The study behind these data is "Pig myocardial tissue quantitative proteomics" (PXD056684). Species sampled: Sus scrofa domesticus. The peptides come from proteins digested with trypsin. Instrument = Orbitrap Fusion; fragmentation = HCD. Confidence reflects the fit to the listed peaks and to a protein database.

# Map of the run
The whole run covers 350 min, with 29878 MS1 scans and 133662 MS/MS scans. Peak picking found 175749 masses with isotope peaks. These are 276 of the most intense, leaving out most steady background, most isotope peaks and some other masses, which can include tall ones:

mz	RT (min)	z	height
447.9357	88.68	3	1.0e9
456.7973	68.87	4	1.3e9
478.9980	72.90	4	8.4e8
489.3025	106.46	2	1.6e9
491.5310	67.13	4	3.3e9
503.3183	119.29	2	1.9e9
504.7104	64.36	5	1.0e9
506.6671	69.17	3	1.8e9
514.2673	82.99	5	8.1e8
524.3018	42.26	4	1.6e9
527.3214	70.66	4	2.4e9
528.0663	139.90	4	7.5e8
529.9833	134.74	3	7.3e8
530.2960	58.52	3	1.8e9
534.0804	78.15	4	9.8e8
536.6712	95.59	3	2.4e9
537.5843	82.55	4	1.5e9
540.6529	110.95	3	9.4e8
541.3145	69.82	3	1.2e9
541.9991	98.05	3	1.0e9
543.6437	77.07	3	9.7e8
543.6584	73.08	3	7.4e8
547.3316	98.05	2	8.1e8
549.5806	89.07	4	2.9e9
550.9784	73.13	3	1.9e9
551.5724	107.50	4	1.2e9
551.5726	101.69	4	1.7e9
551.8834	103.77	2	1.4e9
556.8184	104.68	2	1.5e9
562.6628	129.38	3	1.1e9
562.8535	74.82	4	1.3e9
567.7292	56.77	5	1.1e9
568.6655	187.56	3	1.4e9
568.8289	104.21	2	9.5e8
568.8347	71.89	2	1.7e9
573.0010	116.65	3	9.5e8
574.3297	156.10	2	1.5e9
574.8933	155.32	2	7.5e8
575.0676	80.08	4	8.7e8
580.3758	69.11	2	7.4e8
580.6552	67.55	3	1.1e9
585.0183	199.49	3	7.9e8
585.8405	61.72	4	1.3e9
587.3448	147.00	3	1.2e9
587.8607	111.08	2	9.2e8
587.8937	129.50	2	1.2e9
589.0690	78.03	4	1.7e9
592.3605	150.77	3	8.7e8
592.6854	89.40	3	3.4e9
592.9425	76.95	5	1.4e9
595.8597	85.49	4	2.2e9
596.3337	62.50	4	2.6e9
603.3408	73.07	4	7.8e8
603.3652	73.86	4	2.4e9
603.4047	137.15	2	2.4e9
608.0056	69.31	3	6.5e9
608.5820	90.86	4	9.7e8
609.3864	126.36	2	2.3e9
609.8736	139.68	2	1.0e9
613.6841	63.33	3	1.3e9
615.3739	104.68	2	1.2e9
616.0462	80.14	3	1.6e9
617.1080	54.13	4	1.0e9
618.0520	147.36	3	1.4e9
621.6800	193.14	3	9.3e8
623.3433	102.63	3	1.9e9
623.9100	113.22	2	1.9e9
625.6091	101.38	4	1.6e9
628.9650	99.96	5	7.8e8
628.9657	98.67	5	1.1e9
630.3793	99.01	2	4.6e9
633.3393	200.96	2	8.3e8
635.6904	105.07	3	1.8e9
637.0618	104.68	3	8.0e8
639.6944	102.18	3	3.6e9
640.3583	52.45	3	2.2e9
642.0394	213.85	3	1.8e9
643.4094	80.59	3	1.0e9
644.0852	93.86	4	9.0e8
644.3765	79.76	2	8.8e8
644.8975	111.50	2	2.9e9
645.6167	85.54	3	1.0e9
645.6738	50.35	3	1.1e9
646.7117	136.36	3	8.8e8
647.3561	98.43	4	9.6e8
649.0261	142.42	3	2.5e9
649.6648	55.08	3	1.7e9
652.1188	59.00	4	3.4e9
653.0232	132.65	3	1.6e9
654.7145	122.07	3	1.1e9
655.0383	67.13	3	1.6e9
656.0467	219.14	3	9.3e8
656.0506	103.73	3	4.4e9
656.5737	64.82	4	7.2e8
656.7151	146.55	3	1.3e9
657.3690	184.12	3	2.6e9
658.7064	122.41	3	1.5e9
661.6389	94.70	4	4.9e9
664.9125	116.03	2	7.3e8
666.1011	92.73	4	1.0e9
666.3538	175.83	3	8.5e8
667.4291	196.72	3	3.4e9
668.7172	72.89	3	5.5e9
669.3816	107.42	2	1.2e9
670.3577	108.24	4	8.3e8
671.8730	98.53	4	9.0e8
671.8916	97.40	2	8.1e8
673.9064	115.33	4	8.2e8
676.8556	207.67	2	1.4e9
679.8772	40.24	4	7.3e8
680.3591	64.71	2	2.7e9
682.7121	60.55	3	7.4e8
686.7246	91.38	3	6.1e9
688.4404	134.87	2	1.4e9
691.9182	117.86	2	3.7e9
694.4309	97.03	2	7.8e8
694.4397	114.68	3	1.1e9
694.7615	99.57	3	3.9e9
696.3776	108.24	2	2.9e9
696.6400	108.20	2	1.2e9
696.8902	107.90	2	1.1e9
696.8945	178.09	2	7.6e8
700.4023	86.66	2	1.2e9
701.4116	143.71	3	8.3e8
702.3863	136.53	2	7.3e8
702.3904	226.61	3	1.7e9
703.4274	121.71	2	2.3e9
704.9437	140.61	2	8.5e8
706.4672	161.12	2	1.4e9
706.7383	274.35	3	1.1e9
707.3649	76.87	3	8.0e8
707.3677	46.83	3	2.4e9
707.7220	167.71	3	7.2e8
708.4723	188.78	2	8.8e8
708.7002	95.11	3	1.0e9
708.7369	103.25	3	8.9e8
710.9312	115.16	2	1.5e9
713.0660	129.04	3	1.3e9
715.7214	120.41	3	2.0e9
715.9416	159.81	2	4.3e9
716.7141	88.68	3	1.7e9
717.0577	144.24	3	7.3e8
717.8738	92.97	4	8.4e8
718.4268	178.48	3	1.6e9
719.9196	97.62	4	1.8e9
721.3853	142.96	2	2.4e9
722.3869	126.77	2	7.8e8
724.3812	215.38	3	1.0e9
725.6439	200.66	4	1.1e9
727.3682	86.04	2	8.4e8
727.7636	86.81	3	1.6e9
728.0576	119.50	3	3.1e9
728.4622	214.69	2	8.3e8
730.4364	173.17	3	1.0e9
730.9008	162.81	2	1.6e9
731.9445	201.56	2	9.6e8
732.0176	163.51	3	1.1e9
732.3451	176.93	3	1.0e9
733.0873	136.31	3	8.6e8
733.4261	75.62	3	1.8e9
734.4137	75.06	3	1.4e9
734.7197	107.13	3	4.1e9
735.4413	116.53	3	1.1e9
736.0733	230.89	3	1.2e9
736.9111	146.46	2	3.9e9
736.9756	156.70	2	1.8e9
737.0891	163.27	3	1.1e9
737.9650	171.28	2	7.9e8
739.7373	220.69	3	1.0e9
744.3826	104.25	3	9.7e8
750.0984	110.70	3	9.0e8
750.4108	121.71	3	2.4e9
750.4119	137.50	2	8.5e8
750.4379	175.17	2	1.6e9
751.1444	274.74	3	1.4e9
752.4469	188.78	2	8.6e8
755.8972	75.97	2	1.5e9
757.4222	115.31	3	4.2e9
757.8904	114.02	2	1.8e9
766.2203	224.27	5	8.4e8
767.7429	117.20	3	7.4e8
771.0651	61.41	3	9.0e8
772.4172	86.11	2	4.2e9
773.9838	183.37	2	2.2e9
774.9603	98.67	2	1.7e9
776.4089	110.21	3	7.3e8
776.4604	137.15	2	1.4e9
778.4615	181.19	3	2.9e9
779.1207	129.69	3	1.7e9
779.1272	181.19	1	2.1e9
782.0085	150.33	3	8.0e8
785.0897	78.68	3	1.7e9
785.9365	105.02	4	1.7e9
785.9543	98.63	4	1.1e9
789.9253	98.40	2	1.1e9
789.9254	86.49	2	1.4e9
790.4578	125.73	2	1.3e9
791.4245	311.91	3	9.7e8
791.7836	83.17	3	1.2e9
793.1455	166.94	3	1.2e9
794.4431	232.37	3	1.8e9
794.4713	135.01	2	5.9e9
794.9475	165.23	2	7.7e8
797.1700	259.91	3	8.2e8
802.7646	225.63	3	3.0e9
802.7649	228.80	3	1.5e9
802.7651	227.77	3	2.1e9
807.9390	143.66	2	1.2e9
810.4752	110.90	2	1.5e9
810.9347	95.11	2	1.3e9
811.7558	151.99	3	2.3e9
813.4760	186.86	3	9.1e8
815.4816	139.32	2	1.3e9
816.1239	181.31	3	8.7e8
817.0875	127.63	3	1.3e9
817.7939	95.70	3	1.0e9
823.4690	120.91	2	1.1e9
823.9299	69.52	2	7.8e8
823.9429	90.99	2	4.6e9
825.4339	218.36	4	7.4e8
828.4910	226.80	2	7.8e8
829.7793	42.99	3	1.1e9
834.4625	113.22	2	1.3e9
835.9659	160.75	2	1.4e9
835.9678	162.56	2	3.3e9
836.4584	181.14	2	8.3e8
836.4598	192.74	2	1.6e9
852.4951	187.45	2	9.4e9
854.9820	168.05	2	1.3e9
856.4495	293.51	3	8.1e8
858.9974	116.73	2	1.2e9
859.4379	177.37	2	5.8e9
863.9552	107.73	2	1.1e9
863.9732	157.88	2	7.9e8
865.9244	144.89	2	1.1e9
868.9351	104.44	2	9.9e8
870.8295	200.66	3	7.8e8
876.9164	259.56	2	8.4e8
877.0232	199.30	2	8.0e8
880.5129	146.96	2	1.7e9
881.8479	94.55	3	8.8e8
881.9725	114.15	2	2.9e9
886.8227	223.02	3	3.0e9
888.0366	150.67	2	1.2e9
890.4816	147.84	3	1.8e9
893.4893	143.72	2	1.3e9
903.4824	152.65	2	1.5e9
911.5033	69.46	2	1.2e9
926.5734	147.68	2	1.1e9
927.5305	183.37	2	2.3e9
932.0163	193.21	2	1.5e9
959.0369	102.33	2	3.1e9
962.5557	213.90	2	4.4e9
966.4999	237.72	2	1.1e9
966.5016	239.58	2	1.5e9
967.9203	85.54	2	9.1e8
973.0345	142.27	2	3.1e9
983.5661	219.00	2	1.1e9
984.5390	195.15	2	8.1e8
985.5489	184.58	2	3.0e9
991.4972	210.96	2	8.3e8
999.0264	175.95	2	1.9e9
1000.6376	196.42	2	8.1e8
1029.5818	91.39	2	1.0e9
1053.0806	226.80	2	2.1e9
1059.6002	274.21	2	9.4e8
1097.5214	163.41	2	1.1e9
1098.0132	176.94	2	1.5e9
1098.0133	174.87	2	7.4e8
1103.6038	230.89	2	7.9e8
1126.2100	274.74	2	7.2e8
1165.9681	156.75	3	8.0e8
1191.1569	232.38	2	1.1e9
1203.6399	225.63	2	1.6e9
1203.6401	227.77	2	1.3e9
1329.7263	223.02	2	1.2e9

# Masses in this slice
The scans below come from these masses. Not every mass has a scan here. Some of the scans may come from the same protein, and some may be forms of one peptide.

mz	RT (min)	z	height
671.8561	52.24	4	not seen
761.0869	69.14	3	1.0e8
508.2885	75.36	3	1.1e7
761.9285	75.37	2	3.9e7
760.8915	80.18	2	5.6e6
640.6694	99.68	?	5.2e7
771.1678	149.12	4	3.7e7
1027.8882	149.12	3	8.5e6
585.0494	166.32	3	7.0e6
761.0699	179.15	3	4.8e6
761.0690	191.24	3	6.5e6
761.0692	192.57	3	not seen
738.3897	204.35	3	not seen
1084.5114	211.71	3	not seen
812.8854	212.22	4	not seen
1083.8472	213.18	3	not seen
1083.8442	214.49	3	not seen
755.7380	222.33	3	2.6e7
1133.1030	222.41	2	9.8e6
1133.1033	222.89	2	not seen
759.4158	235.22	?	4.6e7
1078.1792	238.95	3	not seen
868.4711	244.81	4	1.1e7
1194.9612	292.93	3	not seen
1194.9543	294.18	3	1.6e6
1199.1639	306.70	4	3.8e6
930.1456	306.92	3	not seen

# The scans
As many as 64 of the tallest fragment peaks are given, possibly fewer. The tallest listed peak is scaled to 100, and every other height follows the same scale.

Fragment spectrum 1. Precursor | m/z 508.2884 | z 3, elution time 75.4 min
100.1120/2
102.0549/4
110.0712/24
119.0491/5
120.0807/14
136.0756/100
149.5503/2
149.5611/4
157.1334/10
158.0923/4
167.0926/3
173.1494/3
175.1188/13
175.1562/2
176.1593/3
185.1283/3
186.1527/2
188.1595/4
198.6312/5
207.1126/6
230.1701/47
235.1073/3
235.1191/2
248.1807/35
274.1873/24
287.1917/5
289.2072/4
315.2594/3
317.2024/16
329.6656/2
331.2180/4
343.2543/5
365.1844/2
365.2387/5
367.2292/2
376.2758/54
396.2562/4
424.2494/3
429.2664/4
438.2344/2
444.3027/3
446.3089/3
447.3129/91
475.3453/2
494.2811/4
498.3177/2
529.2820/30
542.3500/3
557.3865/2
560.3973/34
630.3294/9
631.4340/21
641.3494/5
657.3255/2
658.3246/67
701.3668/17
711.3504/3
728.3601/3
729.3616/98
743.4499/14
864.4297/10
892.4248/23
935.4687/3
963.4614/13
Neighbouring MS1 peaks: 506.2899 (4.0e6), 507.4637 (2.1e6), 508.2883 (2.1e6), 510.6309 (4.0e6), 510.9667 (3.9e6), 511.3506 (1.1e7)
Marked peaks: 376.2758 y_1 | 447.3129 y_2 | 560.3973 y_3 | 631.4340 y_4 | 317.2024 b_1 | 529.2820 b_3 | 658.3246 b_4 | 729.3616 b_5 | 892.4248 b_6 | 963.4614 b_7 | 711.3504 b_5-H2O | 289.2072 a_1 | 630.3294 a_4 | 701.3668 a_5 | 864.4297 a_6 | 935.4687 a_7 | 157.1334 AI-CO internal | 185.1283 AI internal | 207.1126 AY-CO internal | 235.1073 AY internal | 102.0549 imm(E) | 136.0756 imm(Y) | 230.1701 intact tag
Interpretation: [+229.1629]-SPDEAYAIAK[+229.1629]
Match probability: 99%

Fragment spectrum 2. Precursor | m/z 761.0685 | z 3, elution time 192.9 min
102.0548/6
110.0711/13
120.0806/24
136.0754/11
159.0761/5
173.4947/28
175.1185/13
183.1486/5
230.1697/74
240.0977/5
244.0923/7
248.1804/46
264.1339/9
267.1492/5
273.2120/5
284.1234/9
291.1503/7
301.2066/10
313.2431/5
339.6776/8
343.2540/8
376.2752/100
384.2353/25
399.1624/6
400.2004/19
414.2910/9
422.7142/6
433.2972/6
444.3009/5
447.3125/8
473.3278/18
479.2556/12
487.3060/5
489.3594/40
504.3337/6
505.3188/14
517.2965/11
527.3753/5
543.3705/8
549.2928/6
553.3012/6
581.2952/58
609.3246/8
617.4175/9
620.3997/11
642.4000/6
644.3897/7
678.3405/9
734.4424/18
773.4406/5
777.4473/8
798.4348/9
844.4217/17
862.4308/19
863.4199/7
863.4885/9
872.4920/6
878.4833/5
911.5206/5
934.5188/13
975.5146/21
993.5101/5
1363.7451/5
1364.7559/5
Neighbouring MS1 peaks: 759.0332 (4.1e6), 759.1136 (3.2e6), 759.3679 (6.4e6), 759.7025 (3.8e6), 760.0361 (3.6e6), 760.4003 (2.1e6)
Marked peaks: 376.2752 y_1 | 489.3594 y_2 | 620.3997 y_3 | 734.4424 y_4 | 863.4885 y_5 | 934.5188 y_6 | 581.2952 b_3 | 862.4308 b_6 | 975.5146 b_7 | 517.2965 b_3-CH4SO | 798.4348 b_6-CH4SO | 844.4217 b_6-H2O | 911.5206 b_7-CH4SO | 553.3012 a_3 | 609.3246 PPSIVD internal | 102.0548 imm(E) | 120.0806 imm(F) | 230.1697 intact tag
Interpretation: [+229.1629]-M[+15.9949]GFPPSIVDSAAENMIK[+229.1629]
Match probability: 99%

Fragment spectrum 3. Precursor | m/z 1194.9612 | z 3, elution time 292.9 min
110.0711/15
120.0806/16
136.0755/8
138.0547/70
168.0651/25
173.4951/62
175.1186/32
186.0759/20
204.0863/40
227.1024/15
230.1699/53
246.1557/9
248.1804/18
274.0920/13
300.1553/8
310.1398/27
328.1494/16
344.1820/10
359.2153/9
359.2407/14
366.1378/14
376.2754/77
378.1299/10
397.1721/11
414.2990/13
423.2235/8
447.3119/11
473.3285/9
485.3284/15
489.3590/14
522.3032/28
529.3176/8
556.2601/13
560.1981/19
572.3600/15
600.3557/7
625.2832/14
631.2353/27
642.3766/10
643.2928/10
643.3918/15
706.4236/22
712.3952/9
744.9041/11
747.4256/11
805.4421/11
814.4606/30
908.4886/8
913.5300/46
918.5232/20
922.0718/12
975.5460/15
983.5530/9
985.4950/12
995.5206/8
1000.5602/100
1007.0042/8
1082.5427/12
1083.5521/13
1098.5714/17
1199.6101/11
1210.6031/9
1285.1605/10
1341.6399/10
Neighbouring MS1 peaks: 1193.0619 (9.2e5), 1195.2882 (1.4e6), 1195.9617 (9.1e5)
Marked peaks: 376.2754 y_1 | 489.3590 y_2 | 359.2407 y_4²⁺ | 642.3766 b_4 | 805.4421 b_5 | 918.5232 b_6 | 975.5460 b_7 | 136.0755 imm(Y) | 230.1699 intact tag
Interpretation: [+229.1629]-ANLNYIGLDGNIGC[+57.0215]LVNGAGLAM[+15.9949]ATM[+15.9949]DIIK[+229.1629]
Match probability: 60%

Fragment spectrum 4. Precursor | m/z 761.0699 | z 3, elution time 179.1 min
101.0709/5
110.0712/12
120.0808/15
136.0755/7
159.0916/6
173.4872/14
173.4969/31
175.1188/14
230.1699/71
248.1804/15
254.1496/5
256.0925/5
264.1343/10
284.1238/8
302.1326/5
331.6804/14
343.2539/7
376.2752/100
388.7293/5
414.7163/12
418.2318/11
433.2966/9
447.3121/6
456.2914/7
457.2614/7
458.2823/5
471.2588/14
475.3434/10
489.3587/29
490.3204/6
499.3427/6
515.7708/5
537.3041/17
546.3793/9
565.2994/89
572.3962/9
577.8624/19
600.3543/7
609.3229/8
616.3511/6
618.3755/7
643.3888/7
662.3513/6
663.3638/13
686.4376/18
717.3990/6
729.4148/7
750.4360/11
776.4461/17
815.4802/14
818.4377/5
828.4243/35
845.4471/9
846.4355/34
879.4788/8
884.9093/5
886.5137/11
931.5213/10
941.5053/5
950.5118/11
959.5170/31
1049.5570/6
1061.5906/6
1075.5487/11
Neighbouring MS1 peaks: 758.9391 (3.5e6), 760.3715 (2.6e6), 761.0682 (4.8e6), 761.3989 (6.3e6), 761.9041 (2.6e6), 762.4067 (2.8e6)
Marked peaks: 376.2752 y_1 | 489.3587 y_2 | 750.4360 y_4 | 879.4788 y_5 | 950.5118 y_6 | 418.2318 b_2 | 565.2994 b_3 | 662.3513 b_4 | 846.4355 b_6 | 959.5170 b_7 | 572.3962 y_3-CH4SO | 686.4376 y_4-CH4SO | 815.4802 y_5-CH4SO | 886.5137 y_6-CH4SO | 828.4243 b_6-H2O | 941.5053 b_7-H2O | 537.3041 a_3 | 818.4377 a_6 | 931.5213 a_7 | 284.1238 VDS-H2O internal | 302.1326 VDS internal | 609.3229 PPSIVD internal | 120.0808 imm(F) | 230.1699 intact tag
Interpretation: [+229.1629]-MGFPPSIVDSAAENM[+15.9949]IK[+229.1629]
Match probability: 99%

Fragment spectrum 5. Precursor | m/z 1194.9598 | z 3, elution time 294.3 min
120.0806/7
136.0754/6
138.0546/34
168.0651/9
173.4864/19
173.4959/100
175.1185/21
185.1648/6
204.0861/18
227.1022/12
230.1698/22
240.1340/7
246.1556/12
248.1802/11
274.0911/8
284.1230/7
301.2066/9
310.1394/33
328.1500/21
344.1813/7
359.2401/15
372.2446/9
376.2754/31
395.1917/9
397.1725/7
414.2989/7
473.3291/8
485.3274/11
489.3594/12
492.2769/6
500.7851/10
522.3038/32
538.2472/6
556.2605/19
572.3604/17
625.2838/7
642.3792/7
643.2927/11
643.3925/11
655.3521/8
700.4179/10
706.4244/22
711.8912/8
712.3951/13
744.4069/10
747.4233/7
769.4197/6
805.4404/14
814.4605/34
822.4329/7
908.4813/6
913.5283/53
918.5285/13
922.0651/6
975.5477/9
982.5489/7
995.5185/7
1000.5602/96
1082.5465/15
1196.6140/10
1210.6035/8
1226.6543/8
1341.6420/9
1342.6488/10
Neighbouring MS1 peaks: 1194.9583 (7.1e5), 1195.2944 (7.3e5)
Marked peaks: 376.2754 y_1 | 489.3594 y_2 | 359.2401 y_4²⁺ | 301.2066 b_1 | 642.3792 b_4 | 805.4404 b_5 | 918.5285 b_6 | 975.5477 b_7 | 136.0754 imm(Y) | 230.1698 intact tag
Interpretation: [+229.1629]-ANLNYIGLDGNIGC[+57.0215]LVNGAGLAM[+15.9949]ATM[+15.9949]DIIK[+229.1629]
Match probability: 90%

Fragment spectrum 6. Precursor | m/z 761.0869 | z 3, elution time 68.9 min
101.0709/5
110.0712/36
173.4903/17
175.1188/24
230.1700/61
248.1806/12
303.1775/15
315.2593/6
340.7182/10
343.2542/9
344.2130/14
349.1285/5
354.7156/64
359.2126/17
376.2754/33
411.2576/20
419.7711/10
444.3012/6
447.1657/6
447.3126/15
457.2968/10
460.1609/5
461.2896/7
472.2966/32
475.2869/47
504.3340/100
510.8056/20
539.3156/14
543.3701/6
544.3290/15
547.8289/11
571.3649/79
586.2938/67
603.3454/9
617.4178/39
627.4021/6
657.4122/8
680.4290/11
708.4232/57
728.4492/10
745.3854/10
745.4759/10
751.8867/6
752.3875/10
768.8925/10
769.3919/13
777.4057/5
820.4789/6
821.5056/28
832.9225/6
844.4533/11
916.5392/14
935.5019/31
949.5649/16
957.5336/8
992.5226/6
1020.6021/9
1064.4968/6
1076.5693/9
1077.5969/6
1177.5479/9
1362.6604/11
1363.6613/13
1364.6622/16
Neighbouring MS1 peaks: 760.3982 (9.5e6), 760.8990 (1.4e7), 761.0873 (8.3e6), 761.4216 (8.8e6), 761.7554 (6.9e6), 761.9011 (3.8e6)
Marked peaks: 376.2754 y_1 | 447.3126 y_2 | 504.3340 y_3 | 617.4178 y_4 | 745.4759 y_5 | 916.5392 y_7 | 1076.5693 y_8 | 359.2126 b_1 | 472.2966 b_2 | 571.3649 b_3 | 708.4232 b_4 | 354.7156 b_4²⁺ | 821.5056 b_5 | 411.2576 b_5²⁺ | 949.5649 b_6 | 475.2869 b_6²⁺ | 1020.6021 b_7 | 510.8056 b_7²⁺ | 539.3156 b_8²⁺ | 603.3454 b_9²⁺ | 768.8925 b_12²⁺ | 832.9225 b_13²⁺ | 728.4492 y_5-NH3 | 444.3012 a_2 | 543.3701 a_3 | 680.4290 a_4 | 460.1609 QC[+57.0215]GN internal | 101.0709 imm(Q) | 110.0712 imm(H) | 230.1700 intact tag | 769.3919 b_12²⁺ isotope
Interpretation: [+229.1629]-EIVHIQAGQC[+57.0215]GNQIGAK[+229.1629]
Match probability: 50%
Alternative assignments: [+229.1629]-EIVHLQAGQC[+57.0215]GNQIGAK[+229.1629], 50%
Apparently also in the isolation window: [+229.1629]-IC[+57.0215]NQVLVC[+57.0215]ER (2+, m/z 760.40): 175.1188 y_1 | 745.3854 b_4 | 844.4533 b_5 | 957.5336 b_6 | 1177.5479 y_9

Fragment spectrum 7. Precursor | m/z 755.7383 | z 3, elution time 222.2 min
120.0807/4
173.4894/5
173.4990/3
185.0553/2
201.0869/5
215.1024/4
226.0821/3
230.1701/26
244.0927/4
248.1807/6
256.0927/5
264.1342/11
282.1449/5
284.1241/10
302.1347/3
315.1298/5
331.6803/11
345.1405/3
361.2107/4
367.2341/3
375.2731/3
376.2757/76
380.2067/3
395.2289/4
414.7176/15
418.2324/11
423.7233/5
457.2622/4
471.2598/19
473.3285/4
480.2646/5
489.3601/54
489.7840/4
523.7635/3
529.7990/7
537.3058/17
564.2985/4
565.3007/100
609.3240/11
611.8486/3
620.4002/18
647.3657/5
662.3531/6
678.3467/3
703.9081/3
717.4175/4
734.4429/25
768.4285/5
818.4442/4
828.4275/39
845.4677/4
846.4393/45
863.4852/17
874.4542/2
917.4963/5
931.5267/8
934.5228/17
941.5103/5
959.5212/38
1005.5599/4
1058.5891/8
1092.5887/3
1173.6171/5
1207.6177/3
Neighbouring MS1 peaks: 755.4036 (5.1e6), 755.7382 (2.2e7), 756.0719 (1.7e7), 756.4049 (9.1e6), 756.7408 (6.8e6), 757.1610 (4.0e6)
Relative to scan 2, this peptide measures about 15.99 Da lighter. Recurring here: scan 2's y_1, y_2, y_3, y_4, y_5 and y_6. Moved by the same mass: that scan's b_3 to 565.3007, b_6 to 846.4393, b_7 to 959.5212.
Marked peaks: 376.2757 y_1 | 489.3601 y_2 | 620.4002 y_3 | 734.4429 y_4 | 863.4852 y_5 | 934.5228 y_6 | 1005.5599 y_7 | 1092.5887 y_8 | 1207.6177 y_9 | 361.2107 b_1 | 418.2324 b_2 | 565.3007 b_3 | 662.3531 b_4 | 846.4393 b_6 | 959.5212 b_7 | 1058.5891 b_8 | 1173.6171 b_9 | 717.4175 y_4-NH3 | 845.4677 y_5-H2O | 917.4963 y_6-NH3 | 828.4275 b_6-H2O | 941.5103 b_7-H2O | 537.3058 a_3 | 818.4442 a_6 | 931.5267 a_7 | 201.0869 AE internal | 215.1024 VD internal | 226.0821 EN-H2O internal | 244.0927 EN internal | 264.1342 PPS-H2O internal | 282.1449 PPS internal | 284.1241 VDS-H2O internal | 302.1347 VDS internal | 315.1298 AEN internal | 345.1405 DSAA internal | 395.2289 PPSI internal | 609.3240 PPSIVD internal | 120.0807 imm(F) | 230.1701 intact tag
Interpretation: [+229.1629]-MGFPPSIVDSAAENMIK[+229.1629]
Match probability: 99%

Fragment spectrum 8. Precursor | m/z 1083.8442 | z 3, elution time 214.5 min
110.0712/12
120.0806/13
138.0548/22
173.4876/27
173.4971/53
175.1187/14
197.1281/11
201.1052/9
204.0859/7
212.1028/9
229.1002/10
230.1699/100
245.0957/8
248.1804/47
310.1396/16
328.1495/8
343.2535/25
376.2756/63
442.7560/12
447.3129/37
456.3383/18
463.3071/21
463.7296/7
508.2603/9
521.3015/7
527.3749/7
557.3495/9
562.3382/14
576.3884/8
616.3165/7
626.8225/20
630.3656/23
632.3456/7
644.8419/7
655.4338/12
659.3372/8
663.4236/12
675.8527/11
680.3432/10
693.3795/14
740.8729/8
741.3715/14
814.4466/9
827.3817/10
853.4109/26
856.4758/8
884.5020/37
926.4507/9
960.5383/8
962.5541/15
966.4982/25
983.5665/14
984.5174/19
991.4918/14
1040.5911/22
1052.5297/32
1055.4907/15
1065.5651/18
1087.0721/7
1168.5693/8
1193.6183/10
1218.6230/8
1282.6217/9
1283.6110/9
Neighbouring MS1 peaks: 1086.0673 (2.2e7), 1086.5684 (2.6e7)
Marked peaks: 376.2756 y_1 | 447.3129 y_2 | 562.3382 y_3 | 693.3795 y_4 | 853.4109 y_5 | 966.4982 y_6 | 1065.5651 y_7 | 1193.6183 y_9 | 508.2603 b_2 | 680.3432 b_4 | 827.3817 b_5 | 926.4507 b_6 | 1055.4907 b_7 | 1168.5693 b_8 | 1282.6217 b_9 | 991.4918 b_7-CH4SO | 1218.6230 b_9-CH4SO | 230.1699 intact tag
Interpretation: [+229.1629]-YDATM[+15.9949]VEINPMVEDSDGAVLC[+57.0215]MDAK[+229.1629] via the M+1 peak
Match probability: 95%

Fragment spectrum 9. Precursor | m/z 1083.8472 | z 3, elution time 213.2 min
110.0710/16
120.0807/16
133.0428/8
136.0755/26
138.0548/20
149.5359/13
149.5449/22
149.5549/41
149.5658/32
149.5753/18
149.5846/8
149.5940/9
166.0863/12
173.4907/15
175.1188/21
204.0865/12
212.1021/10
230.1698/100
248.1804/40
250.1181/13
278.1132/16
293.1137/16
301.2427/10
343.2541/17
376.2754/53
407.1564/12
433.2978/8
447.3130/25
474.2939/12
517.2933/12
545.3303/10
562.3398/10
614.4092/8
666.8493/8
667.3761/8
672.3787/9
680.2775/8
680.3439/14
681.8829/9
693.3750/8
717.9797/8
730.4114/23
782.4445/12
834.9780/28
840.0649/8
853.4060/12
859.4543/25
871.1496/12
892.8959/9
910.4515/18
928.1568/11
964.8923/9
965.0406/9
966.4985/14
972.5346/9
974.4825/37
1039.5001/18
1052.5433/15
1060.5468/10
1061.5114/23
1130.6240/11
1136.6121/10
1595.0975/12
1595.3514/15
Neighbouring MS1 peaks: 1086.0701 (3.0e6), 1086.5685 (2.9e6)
Marked peaks: 376.2754 y_1 | 447.3130 y_2 | 562.3398 y_3 | 693.3750 y_4 | 853.4060 y_5 | 966.4985 y_6 | 1136.6121 y_8 | 680.3439 b_4 | 910.4515 b_6 | 1039.5001 b_7 | 133.0428 imm(C(cam)) | 136.0755 imm(Y) | 230.1698 intact tag
Interpretation: [+229.1629]-YDATMVEINPM[+15.9949]VEDSDGAVLC[+57.0215]MDAK[+229.1629] via the M+1 peak
Match probability: 75%
Alternative assignments: [+229.1629]-YDATMVEINP[+15.9949]MVEDSDGAVLC[+57.0215]MDAK[+229.1629] via the M+1 peak, 10%

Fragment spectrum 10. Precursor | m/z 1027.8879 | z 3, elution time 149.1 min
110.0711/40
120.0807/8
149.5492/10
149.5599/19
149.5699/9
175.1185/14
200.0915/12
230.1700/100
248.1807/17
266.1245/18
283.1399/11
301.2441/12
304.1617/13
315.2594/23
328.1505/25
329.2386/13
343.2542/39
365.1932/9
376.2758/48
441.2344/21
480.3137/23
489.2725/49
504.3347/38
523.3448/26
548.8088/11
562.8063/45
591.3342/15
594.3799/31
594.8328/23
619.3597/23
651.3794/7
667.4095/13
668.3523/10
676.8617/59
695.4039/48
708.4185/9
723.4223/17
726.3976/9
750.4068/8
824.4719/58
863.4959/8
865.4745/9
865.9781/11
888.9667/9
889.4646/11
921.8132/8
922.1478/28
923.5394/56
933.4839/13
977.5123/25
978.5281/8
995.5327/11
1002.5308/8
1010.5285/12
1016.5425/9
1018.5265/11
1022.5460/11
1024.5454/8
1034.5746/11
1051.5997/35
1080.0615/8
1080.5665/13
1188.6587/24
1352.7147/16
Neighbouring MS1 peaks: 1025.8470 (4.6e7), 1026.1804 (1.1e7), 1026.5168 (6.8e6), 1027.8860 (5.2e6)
Marked peaks: 376.2758 y_1 | 523.3448 y_2 | 594.3799 y_3 | 723.4223 y_4 | 824.4719 y_5 | 923.5394 y_6 | 1051.5997 y_7 | 1188.6587 y_8 | 594.8328 y_8²⁺ | 865.4745 y_15²⁺ | 343.2542 b_1 | 480.3137 b_2 | 695.4039 b_5 | 863.4959 b_7 | 489.2725 b_8²⁺ | 562.8063 b_9²⁺ | 1352.7147 b_11 | 676.8617 b_11²⁺ | 726.3976 b_12²⁺ | 1080.0615 b_20²⁺ | 1034.5746 y_7-NH3 | 750.4068 y_12-NH3²⁺ | 668.3523 b_11-NH3²⁺ | 888.9667 b_17-H2O²⁺ | 889.4646 b_17-NH3²⁺ | 315.2594 a_1 | 667.4095 a_5 | 266.1245 HQ internal | 283.1399 PAN internal | 365.1932 VHQ internal | 110.0711 imm(H) | 120.0807 imm(F) | 230.1700 intact tag | 865.9781 y_15²⁺ isotope | 1080.5665 b_20²⁺ isotope
Interpretation: [+229.1629]-LHGGTPANFLDVGGGATVHQVTEAFK[+229.1629]
Match probability: 99%

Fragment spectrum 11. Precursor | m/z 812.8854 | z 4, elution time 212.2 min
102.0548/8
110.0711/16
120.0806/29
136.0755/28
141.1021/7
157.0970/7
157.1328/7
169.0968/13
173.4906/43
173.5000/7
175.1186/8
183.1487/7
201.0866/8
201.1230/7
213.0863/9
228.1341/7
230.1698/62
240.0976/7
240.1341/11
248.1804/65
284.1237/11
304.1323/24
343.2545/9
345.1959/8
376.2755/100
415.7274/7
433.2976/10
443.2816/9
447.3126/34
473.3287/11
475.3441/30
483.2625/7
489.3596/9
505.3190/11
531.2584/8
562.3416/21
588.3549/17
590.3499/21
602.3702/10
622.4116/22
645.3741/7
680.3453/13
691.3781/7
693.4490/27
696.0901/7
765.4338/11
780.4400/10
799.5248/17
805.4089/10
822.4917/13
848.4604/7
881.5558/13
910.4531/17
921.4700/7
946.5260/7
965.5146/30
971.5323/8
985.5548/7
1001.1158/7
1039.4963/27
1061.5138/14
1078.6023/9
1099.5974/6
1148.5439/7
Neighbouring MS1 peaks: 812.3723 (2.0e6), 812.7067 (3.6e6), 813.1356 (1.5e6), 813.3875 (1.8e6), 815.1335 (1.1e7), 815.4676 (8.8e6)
Marked peaks: 376.2755 y_1 | 447.3126 y_2 | 562.3416 y_3 | 680.3453 b_4 | 910.4531 b_6 | 1039.4963 b_7 | 645.3741 y_4-CH4SO | 805.4089 y_5-CH4SO | 228.1341 GAV internal | 304.1323 ATM internal | 102.0548 imm(E) | 136.0755 imm(Y) | 230.1698 intact tag
Interpretation: [+229.1629]-YDATMVEINPMVEDSDGAVLC[+57.0215]M[+15.9949]DAK[+229.1629]
Match probability: 60%
Alternative assignments: [+229.1629]-YDATMVEINPM[+15.9949]VEDSDGAVLC[+57.0215]MDAK[+229.1629], 30%

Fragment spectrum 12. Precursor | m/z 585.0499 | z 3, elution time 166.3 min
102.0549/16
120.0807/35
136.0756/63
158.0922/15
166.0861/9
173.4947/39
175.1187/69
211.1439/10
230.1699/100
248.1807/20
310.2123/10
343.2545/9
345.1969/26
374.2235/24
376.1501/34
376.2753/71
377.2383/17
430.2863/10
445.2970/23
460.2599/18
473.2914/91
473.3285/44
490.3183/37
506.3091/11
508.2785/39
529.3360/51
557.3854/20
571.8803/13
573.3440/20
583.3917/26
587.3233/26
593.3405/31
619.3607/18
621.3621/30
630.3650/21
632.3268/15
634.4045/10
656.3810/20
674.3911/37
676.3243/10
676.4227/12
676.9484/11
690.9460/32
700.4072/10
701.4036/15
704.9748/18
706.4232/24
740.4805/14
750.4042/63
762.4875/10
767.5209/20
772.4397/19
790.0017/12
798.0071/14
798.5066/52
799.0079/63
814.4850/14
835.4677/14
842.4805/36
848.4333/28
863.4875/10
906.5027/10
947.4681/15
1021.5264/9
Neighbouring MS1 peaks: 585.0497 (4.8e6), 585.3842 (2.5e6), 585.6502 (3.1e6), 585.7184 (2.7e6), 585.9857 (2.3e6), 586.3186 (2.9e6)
Marked peaks: 175.1187 y_1 | 583.3917 y_5 | 704.9748 y_10²⁺ | 345.1969 b_1 | 587.3233 b_3 | 700.4072 b_4 | 529.3360 b_5²⁺ | 634.4045 b_7²⁺ | 690.9460 b_8²⁺ | 740.4805 b_9²⁺ | 158.0922 y_1-NH3 | 430.2863 a_2 | 102.0549 imm(E) | 230.1699 intact tag
Interpretation: [+229.1629]-DLEIK[+229.1629]IPIVVR
Match probability: 99%
Apparently also in the isolation window: [+229.1629]-GSVPYDAELSFALR (3+, m/z 585.32): 374.2235 b_2 | 473.2914 b_3 | 506.3091 y_4 | 593.3405 y_5 | 706.4232 y_6 | 835.4677 y_7 | 848.4333 b_6 | 906.5027 y_8 | 1021.5264 y_9

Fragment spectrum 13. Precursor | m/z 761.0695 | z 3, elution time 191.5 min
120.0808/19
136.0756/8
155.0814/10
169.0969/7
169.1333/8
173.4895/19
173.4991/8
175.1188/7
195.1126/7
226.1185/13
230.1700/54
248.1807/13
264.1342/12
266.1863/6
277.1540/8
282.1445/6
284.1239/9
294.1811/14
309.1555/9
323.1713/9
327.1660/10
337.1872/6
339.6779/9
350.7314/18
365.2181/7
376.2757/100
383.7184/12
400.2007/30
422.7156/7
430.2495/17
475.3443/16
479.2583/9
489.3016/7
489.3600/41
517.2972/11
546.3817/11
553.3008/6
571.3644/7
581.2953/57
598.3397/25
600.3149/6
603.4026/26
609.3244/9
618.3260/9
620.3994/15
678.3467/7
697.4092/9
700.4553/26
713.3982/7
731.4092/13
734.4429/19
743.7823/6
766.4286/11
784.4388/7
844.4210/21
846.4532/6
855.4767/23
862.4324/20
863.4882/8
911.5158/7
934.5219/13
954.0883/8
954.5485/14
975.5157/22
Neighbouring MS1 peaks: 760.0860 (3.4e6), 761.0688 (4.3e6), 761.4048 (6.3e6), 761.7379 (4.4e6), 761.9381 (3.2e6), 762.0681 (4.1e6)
Same precursor as scan 2. Shared peaks include scan 2's b_6, b_7, y_1, y_2, y_3, y_4, y_5 and y_6.
Marked peaks: 376.2757 y_1 | 489.3600 y_2 | 620.3994 y_3 | 734.4429 y_4 | 863.4882 y_5 | 934.5219 y_6 | 581.2953 b_3 | 678.3467 b_4 | 862.4324 b_6 | 975.5157 b_7 | 846.4532 y_5-NH3 | 517.2972 b_3-CH4SO | 844.4210 b_6-H2O | 911.5158 b_7-CH4SO | 553.3008 a_3 | 264.1342 PPS-H2O internal | 282.1445 PPS internal | 609.3244 PPSIVD internal | 120.0808 imm(F) | 230.1700 intact tag
Interpretation: [+229.1629]-M[+15.9949]GFPPSIVDSAAENMIK[+229.1629]
Match probability: 99%

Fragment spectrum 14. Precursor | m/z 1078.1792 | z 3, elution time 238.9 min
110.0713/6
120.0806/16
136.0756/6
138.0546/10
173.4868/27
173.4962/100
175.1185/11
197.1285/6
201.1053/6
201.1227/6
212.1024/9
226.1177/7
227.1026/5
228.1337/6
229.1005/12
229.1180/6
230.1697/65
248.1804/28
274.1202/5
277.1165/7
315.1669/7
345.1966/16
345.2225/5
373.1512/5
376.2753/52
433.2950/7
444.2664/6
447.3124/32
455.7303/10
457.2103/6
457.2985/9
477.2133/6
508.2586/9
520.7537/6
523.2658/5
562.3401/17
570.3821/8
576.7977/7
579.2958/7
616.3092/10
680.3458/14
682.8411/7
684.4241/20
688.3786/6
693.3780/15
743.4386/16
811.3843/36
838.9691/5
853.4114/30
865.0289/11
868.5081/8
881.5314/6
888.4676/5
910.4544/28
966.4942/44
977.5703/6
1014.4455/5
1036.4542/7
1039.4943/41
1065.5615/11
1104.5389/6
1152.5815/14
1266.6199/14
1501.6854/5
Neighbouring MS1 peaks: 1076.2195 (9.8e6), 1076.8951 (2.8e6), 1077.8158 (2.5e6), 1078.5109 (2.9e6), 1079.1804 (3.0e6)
Marked peaks: 376.2753 y_1 | 447.3124 y_2 | 562.3401 y_3 | 693.3780 y_4 | 853.4114 y_5 | 966.4942 y_6 | 1065.5615 y_7 | 508.2586 b_2 | 579.2958 b_3 | 680.3458 b_4 | 811.3843 b_5 | 910.4544 b_6 | 1039.4943 b_7 | 1152.5815 b_8 | 1266.6199 b_9 | 228.1337 GAV internal | 457.2103 PMVE internal | 136.0756 imm(Y) | 230.1697 intact tag
Interpretation: [+229.1629]-YDATMVEINPMVEDSDGAVLC[+57.0215]MDAK[+229.1629]
Match probability: 98%

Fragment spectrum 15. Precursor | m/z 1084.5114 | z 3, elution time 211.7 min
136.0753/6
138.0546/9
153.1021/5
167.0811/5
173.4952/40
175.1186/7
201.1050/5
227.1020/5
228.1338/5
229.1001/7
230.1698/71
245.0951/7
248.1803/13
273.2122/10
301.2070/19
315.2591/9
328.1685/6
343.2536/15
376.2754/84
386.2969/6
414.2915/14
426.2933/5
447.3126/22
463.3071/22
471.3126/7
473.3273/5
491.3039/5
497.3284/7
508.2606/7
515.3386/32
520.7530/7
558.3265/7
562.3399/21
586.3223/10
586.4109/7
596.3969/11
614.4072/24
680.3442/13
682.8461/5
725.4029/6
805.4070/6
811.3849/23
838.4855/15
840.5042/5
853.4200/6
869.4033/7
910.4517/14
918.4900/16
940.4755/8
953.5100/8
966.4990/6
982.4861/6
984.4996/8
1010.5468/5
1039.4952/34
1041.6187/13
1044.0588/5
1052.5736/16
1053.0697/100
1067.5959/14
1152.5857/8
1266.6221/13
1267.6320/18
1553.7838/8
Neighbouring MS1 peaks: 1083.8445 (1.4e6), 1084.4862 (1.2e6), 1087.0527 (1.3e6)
Marked peaks: 376.2754 y_1 | 447.3126 y_2 | 562.3399 y_3 | 869.4033 y_5 | 982.4861 y_6 | 508.2606 b_2 | 680.3442 b_4 | 811.3849 b_5 | 910.4517 b_6 | 1039.4952 b_7 | 1152.5857 b_8 | 1266.6221 b_9 | 805.4070 y_5-CH4SO | 918.4900 y_6-CH4SO | 228.1338 GAV internal | 328.1685 PMV internal | 136.0753 imm(Y) | 230.1698 intact tag | 1267.6320 b_9 isotope
Interpretation: [+229.1629]-YDATMVEINPMVEDSDGAVLC[+57.0215]M[+15.9949]DAK[+229.1629] via the M+3 peak
Match probability: 45%
Alternative assignments: [+229.1629]-YDATMVEINPM[+15.9949]VEDSDGAVLC[+57.0215]MDAK[+229.1629] via the M+3 peak, 45%; [+229.1629]-YDATMVEINP[+15.9949]MVEDSDGAVLC[+57.0215]MDAK[+229.1629] via the M+3 peak, 10%

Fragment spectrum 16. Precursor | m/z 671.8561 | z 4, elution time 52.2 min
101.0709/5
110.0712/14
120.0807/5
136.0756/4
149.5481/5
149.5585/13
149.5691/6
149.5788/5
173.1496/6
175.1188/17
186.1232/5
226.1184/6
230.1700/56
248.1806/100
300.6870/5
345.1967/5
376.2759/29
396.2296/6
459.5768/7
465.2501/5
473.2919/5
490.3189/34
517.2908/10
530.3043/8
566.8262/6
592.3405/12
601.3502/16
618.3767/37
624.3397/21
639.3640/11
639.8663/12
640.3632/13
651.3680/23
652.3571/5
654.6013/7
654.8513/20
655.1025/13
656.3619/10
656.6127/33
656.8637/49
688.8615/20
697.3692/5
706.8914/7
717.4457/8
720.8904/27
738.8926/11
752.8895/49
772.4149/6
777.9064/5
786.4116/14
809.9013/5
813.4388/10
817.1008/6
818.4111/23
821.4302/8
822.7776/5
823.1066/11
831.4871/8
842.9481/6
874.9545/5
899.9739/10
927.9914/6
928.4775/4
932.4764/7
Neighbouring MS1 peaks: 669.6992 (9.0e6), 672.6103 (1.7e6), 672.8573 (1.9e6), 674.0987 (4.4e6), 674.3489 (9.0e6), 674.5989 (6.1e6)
Marked peaks: 376.2759 y_1 | 490.3189 y_2 | 618.3767 y_3 | 717.4457 y_4 | 831.4871 y_5 | 473.2919 y_2-NH3 | 601.3502 y_3-NH3 | 101.0709 imm(Q) | 230.1700 intact tag
Interpretation: [+229.1629]-M[+15.9949]SMK[+229.1629]E[+57.0215]VDEQMLNVQNK[+229.1629]
Match probability: 20%
Alternative assignments: [+229.1629]-M[+15.9949]SMK[+229.1629]EVDE[+57.0215]QMLNVQNK[+229.1629], 15%; [+229.1629]-M[+15.9949]SMK[+229.1629]EVDEQM[+57.0215]LNVQNK[+229.1629], 15%; [+229.1629]-M[+15.9949]SM[+57.0215]K[+229.1629]EVDEQMLNVQNK[+229.1629], 10%

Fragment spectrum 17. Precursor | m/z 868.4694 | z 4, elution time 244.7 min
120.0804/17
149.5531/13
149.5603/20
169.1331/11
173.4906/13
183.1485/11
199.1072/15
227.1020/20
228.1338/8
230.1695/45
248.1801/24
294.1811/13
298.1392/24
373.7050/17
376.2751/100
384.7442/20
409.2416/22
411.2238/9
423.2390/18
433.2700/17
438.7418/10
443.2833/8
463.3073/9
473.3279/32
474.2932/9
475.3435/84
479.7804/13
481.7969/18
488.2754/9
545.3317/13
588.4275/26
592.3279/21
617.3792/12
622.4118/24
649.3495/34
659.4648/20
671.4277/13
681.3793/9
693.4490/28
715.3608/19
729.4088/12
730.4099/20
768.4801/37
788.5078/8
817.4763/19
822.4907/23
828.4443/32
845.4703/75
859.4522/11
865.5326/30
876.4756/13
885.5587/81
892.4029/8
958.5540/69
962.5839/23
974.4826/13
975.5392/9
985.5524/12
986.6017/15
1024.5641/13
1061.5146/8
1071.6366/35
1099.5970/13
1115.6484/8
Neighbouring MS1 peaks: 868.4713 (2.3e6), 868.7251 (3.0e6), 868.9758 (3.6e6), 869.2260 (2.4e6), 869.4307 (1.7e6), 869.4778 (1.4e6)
Marked peaks: 376.2751 y_1 | 475.3435 y_2 | 588.4275 y_3 | 659.4648 y_4 | 788.5078 y_5 | 885.5587 y_6 | 443.2833 y_6²⁺ | 986.6017 y_7 | 1115.6484 y_8 | 592.3279 b_3 | 649.3495 b_4 | 845.4703 b_6 | 958.5540 b_7 | 1071.6366 b_8 | 828.4443 b_6-NH3 | 817.4763 a_6 | 199.1072 TP internal | 227.1020 PE internal | 228.1338 NI internal | 298.1392 PEA internal | 411.2238 PEAI internal | 120.0804 imm(F) | 230.1695 intact tag
Interpretation: [+229.1629]-SFQGPVLIGSSQGGVNIEDVAAETPEAIVK[+229.1629]
Match probability: 90%
Apparently also in the isolation window: [+229.1629]-LMAGQEDSNGC[+57.0215]INYEAFVK[+229.1629] (3+, m/z 868.76): 474.2932 b_2 | 545.3317 b_3 | 622.4118 y_3 | 693.4490 y_4 | 730.4099 b_5 | 822.4907 y_5 | 859.4522 b_6 | 974.4826 b_7 | 985.5524 y_6 | 1061.5146 b_8 | 1099.5970 y_7

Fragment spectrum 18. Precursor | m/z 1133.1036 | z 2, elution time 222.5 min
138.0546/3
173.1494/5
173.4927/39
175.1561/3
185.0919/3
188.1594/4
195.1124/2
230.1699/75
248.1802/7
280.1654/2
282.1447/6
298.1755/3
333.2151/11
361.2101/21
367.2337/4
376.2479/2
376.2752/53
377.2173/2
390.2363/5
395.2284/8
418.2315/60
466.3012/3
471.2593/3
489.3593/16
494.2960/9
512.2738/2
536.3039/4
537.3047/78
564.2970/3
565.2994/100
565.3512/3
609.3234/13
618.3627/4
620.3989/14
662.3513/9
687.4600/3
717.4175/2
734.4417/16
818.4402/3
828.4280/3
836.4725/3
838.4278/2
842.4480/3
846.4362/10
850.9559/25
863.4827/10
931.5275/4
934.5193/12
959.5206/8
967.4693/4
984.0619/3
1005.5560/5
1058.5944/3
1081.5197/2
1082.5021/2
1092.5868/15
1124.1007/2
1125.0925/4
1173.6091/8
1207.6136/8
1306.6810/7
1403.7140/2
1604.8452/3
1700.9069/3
Same neutral mass as scan 7, in a different charge state and at about the same time. The peaks in common include scan 7's y_2, y_3, y_4, y_5, y_6, y_7, y_8 and y_9.
Marked peaks: 376.2752 y_1 | 489.3593 y_2 | 620.3989 y_3 | 734.4417 y_4 | 863.4827 y_5 | 934.5193 y_6 | 1005.5560 y_7 | 1092.5868 y_8 | 1207.6136 y_9 | 1306.6810 y_10 | 1700.9069 y_14 | 850.9559 y_14²⁺ | 361.2101 b_1 | 418.2315 b_2 | 565.2994 b_3 | 662.3513 b_4 | 846.4362 b_6 | 959.5206 b_7 | 1058.5944 b_8 | 1173.6091 b_9 | 717.4175 y_4-NH3 | 842.4480 y_14-NH3²⁺ | 828.4280 b_6-H2O | 333.2151 a_1 | 390.2363 a_2 | 537.3047 a_3 | 818.4402 a_6 | 931.5275 a_7 | 1124.1007 p-H2O²⁺ | 185.0919 PS internal | 195.1124 PP internal | 280.1654 PSI-H2O internal | 282.1447 PPS internal | 298.1755 PSI internal | 395.2284 PPSI internal | 494.2960 PPSIV internal | 512.2738 PSIVD internal | 609.3234 PPSIVD internal | 230.1699 intact tag
Interpretation: [+229.1629]-MGFPPSIVDSAAENMIK[+229.1629]
Match probability: 99%

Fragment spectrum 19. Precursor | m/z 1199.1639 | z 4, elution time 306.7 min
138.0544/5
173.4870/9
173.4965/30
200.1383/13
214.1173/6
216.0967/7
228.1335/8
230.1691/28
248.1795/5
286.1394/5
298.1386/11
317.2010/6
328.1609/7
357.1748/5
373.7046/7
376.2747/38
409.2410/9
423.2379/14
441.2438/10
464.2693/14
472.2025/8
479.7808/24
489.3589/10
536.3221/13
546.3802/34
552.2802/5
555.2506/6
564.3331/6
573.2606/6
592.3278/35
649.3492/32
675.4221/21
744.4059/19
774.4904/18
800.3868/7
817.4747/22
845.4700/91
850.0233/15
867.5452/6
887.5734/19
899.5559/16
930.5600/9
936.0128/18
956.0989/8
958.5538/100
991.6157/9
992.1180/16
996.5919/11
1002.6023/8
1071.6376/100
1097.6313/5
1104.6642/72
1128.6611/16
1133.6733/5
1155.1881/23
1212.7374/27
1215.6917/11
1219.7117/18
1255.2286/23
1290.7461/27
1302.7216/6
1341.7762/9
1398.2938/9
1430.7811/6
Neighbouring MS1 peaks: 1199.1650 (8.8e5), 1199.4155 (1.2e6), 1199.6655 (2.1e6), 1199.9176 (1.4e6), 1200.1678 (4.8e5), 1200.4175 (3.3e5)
Against scan 17, this peptide measures about 1322.78 Da heavier. Shared peaks include that scan's b_3, b_4, b_6, b_7, b_8 and y_1. Shifted by that mass, divided by the ion's charge: that scan's y_6²⁺ to 1104.6642 (y_16²⁺ here).
Marked peaks: 376.2747 y_1 | 489.3589 y_2 | 546.3802 y_3 | 675.4221 y_4 | 774.4904 y_5 | 887.5734 y_6 | 1002.6023 y_7 | 1212.7374 y_9 | 1341.7762 y_10 | 850.0233 y_11²⁺ | 899.5559 y_12²⁺ | 956.0989 y_13²⁺ | 991.6157 y_14²⁺ | 1104.6642 y_16²⁺ | 1155.1881 y_17²⁺ | 1219.7117 y_18²⁺ | 1255.2286 y_19²⁺ | 1290.7461 y_20²⁺ | 317.2010 b_1 | 464.2693 b_2 | 592.3278 b_3 | 649.3492 b_4 | 845.4700 b_6 | 958.5538 b_7 | 1071.6376 b_8 | 1128.6611 b_9 | 1215.6917 b_10 | 1302.7216 b_11 | 1430.7811 b_12 | 564.3331 a_3 | 817.4747 a_6 | 930.5600 a_7 | 200.1383 NI-CO internal | 214.1173 VN internal | 216.0967 SQ internal | 228.1335 NI internal | 286.1394 DVA internal | 298.1386 PEA internal | 328.1609 GGVN internal | 357.1748 NIE internal | 472.2025 NIED internal | 867.5452 PEAIVK[+229.1629] internal | 230.1691 intact tag | 992.1180 y_14²⁺ isotope
Interpretation: [+229.1629]-SFQGPVLIGSSQGGVNIEDVAAETPEAIVK[+229.1629]EPIDIVEGIK[+229.1629]
Match probability: 99%

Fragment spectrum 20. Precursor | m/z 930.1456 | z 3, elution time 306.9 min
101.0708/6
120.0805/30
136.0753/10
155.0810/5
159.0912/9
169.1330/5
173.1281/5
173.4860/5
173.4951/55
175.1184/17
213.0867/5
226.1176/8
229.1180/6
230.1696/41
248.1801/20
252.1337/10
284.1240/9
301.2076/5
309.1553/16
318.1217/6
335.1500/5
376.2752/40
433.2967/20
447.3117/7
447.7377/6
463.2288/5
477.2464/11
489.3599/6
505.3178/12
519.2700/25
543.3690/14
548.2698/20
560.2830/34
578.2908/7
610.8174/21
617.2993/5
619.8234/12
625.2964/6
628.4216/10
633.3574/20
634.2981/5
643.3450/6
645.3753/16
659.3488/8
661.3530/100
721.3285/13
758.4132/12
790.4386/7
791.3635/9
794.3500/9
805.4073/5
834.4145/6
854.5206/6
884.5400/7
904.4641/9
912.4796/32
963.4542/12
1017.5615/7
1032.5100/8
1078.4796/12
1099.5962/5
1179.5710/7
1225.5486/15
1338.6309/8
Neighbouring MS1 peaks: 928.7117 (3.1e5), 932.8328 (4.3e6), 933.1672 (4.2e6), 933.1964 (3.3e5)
Marked peaks: 175.1184 y_1 | 335.1500 y_2 | 519.2700 y_4 | 634.2981 y_5 | 721.3285 y_6 | 834.4145 y_7 | 963.4542 y_8 | 1078.4796 y_9 | 1225.5486 y_10 | 1338.6309 y_11 | 301.2076 b_1 | 548.2698 b_3 | 661.3530 b_4 | 758.4132 b_5 | 912.4796 b_7 | 318.1217 y_2-NH3 | 643.3450 b_4-H2O | 633.3574 a_4 | 252.1337 PPG internal | 477.2464 PPGPQ internal | 578.2908 PPGPQT internal | 101.0708 imm(Q) | 120.0805 imm(F) | 230.1696 intact tag
Interpretation: [+229.1629]-AC[+57.0215]SLPPGPQTVLLFDELSDALC[+57.0215]R
Match probability: 99%

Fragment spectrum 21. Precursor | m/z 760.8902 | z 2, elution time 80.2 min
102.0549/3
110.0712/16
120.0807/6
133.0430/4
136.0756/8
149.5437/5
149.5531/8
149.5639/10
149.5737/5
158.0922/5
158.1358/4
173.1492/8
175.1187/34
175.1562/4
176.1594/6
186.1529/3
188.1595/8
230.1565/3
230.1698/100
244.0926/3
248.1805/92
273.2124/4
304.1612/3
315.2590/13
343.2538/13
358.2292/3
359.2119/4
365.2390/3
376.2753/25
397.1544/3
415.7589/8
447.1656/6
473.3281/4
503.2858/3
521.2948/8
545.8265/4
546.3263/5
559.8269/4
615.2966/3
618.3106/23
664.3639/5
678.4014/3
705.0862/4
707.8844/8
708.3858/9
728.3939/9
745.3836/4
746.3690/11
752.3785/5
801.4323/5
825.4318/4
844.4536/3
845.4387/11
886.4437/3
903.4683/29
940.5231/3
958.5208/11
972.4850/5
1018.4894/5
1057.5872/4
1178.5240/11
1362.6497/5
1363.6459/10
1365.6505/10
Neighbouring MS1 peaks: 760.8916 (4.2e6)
Marked peaks: 175.1187 y_1 | 304.1612 y_2 | 903.4683 y_7 | 1018.4894 y_8 | 1178.5240 y_9 | 343.2538 b_1 | 503.2858 b_2 | 618.3106 b_3 | 746.3690 b_4 | 845.4387 b_5 | 958.5208 b_6 | 1057.5872 b_7 | 158.0922 y_1-NH3 | 447.1656 y_3-NH3 | 886.4437 y_7-NH3 | 315.2590 a_1 | 752.3785 p-NH3²⁺ | 102.0549 imm(E) | 133.0430 imm(C(cam)) | 230.1698 intact tag
Interpretation: [+229.1629]-IC[+57.0215]N[+0.9840]QVLVC[+57.0215]ER
Match probability: 99%

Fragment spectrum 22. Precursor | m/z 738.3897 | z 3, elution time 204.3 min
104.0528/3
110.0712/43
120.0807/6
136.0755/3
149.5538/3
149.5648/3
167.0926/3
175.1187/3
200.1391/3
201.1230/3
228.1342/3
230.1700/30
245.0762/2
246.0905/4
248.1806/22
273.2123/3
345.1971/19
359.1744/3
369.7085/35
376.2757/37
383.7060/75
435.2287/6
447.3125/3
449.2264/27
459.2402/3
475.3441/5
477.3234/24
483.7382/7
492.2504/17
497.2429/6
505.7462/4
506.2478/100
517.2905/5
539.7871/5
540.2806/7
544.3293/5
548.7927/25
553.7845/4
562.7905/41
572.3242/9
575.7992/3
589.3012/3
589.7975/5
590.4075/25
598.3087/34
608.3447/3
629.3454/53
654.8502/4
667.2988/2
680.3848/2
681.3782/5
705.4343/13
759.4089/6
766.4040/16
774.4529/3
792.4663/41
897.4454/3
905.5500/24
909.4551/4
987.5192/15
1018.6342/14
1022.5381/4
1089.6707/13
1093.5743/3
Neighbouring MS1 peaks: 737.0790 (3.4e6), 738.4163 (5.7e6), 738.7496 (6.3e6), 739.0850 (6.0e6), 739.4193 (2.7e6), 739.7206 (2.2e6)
Marked peaks: none
Interpretation: unknown

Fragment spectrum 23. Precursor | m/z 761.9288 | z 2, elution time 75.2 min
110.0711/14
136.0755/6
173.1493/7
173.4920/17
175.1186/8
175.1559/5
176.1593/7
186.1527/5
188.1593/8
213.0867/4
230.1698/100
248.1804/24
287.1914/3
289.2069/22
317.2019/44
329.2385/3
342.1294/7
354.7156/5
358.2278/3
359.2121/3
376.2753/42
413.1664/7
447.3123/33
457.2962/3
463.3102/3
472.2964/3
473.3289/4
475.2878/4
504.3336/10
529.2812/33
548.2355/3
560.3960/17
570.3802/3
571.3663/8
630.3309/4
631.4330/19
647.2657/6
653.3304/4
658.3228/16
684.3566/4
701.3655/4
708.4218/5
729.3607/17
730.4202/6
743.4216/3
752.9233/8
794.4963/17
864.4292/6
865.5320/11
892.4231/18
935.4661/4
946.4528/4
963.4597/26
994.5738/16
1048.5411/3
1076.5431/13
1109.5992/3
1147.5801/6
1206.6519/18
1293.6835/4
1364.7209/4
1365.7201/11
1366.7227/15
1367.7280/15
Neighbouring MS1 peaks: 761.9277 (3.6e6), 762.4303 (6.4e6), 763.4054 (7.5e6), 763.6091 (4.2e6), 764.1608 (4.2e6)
The same neutral mass as scan 1, in a different charge state and at about the same time. Recurring here: that scan's b_4, b_5, b_6, b_7, y_1, y_2, y_3 and y_4.
Marked peaks: 376.2753 y_1 | 447.3123 y_2 | 560.3960 y_3 | 631.4330 y_4 | 794.4963 y_5 | 865.5320 y_6 | 994.5738 y_7 | 1109.5992 y_8 | 1206.6519 y_9 | 317.2019 b_1 | 529.2812 b_3 | 658.3228 b_4 | 729.3607 b_5 | 892.4231 b_6 | 963.4597 b_7 | 1076.5431 b_8 | 1147.5801 b_9 | 289.2069 a_1 | 630.3309 a_4 | 701.3655 a_5 | 864.4292 a_6 | 935.4661 a_7 | 752.9233 p-H2O²⁺ | 213.0867 PD internal | 342.1294 PDE internal | 413.1664 PDEA internal | 647.2657 PDEAYA internal | 136.0755 imm(Y) | 230.1698 intact tag
Interpretation: [+229.1629]-SPDEAYAIAK[+229.1629]
Match probability: 99%

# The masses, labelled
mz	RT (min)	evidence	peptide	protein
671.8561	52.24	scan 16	[+229.1629]-M[+15.9949]SMK[+229.1629]E[+57.0215]VDEQMLNVQNK[+229.1629] (only a guess)	TUBB (or a close relative), if the peptide is right
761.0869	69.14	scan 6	[+229.1629]-EIVHIQAGQC[+57.0215]GNQIGAK[+229.1629] (I or L uncertain)	TUBB (or a close relative)
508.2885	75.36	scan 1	[+229.1629]-SPDEAYAIAK[+229.1629]	SUCLA2
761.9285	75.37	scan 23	[+229.1629]-SPDEAYAIAK[+229.1629]	SUCLA2
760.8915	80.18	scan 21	[+229.1629]-IC[+57.0215]N[+0.9840]QVLVC[+57.0215]ER	SUCLA2
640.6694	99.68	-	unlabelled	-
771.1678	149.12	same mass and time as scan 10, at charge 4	[+229.1629]-LHGGTPANFLDVGGGATVHQVTEAFK[+229.1629]	SUCLA2
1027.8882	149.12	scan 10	[+229.1629]-LHGGTPANFLDVGGGATVHQVTEAFK[+229.1629]	SUCLA2
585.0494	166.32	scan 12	[+229.1629]-DLEIK[+229.1629]IPIVVR	a variant or close relative of SUCLA2
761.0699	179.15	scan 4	[+229.1629]-MGFPPSIVDSAAENM[+15.9949]IK[+229.1629]	SUCLA2
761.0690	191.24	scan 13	[+229.1629]-M[+15.9949]GFPPSIVDSAAENMIK[+229.1629]	SUCLA2
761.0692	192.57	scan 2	[+229.1629]-M[+15.9949]GFPPSIVDSAAENMIK[+229.1629]	SUCLA2
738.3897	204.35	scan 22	unlabelled	-
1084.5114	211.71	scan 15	[+229.1629]-YDATMVEINPMVEDSDGAVLC[+57.0215]M[+15.9949]DAK[+229.1629] via the M+3 peak (site uncertain)	SUCLA2
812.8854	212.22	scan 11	[+229.1629]-YDATMVEINPMVEDSDGAVLC[+57.0215]M[+15.9949]DAK[+229.1629] (site uncertain)	SUCLA2
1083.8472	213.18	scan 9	[+229.1629]-YDATMVEINPM[+15.9949]VEDSDGAVLC[+57.0215]MDAK[+229.1629] via the M+1 peak (site uncertain)	SUCLA2
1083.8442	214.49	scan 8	[+229.1629]-YDATM[+15.9949]VEINPMVEDSDGAVLC[+57.0215]MDAK[+229.1629] via the M+1 peak	SUCLA2
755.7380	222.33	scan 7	[+229.1629]-MGFPPSIVDSAAENMIK[+229.1629]	SUCLA2
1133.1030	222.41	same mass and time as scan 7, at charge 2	[+229.1629]-MGFPPSIVDSAAENMIK[+229.1629]	SUCLA2
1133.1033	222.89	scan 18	[+229.1629]-MGFPPSIVDSAAENMIK[+229.1629]	SUCLA2
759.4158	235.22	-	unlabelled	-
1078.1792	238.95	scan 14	[+229.1629]-YDATMVEINPMVEDSDGAVLC[+57.0215]MDAK[+229.1629]	SUCLA2
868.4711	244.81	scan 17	[+229.1629]-SFQGPVLIGSSQGGVNIEDVAAETPEAIVK[+229.1629]	SUCLA2
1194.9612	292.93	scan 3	[+229.1629]-ANLNYIGLDGNIGC[+57.0215]LVNGAGLAM[+15.9949]ATM[+15.9949]DIIK[+229.1629] (uncertain)	SUCLA2, if the peptide is right
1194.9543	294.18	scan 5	[+229.1629]-ANLNYIGLDGNIGC[+57.0215]LVNGAGLAM[+15.9949]ATM[+15.9949]DIIK[+229.1629]	SUCLA2
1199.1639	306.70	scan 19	[+229.1629]-SFQGPVLIGSSQGGVNIEDVAAETPEAIVK[+229.1629]EPIDIVEGIK[+229.1629]	SUCLA2
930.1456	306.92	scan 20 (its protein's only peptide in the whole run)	[+229.1629]-AC[+57.0215]SLPPGPQTVLLFDELSDALC[+57.0215]R	Mitochondrial intermediate peptidase (A0A8D1C7W4) (rests on one peptide)

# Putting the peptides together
- Scans 1, 2, 4, 5, 7, 8, 9, 10, 11, 12, 13, 14, 15, 17, 18, 19, 21 and 23: 9 peptides of Succinate--CoA ligase [ADP-forming] subunit beta, mitochondrial (SUCLA2, O97580) or of its close relatives. Scan 3 may belong here too.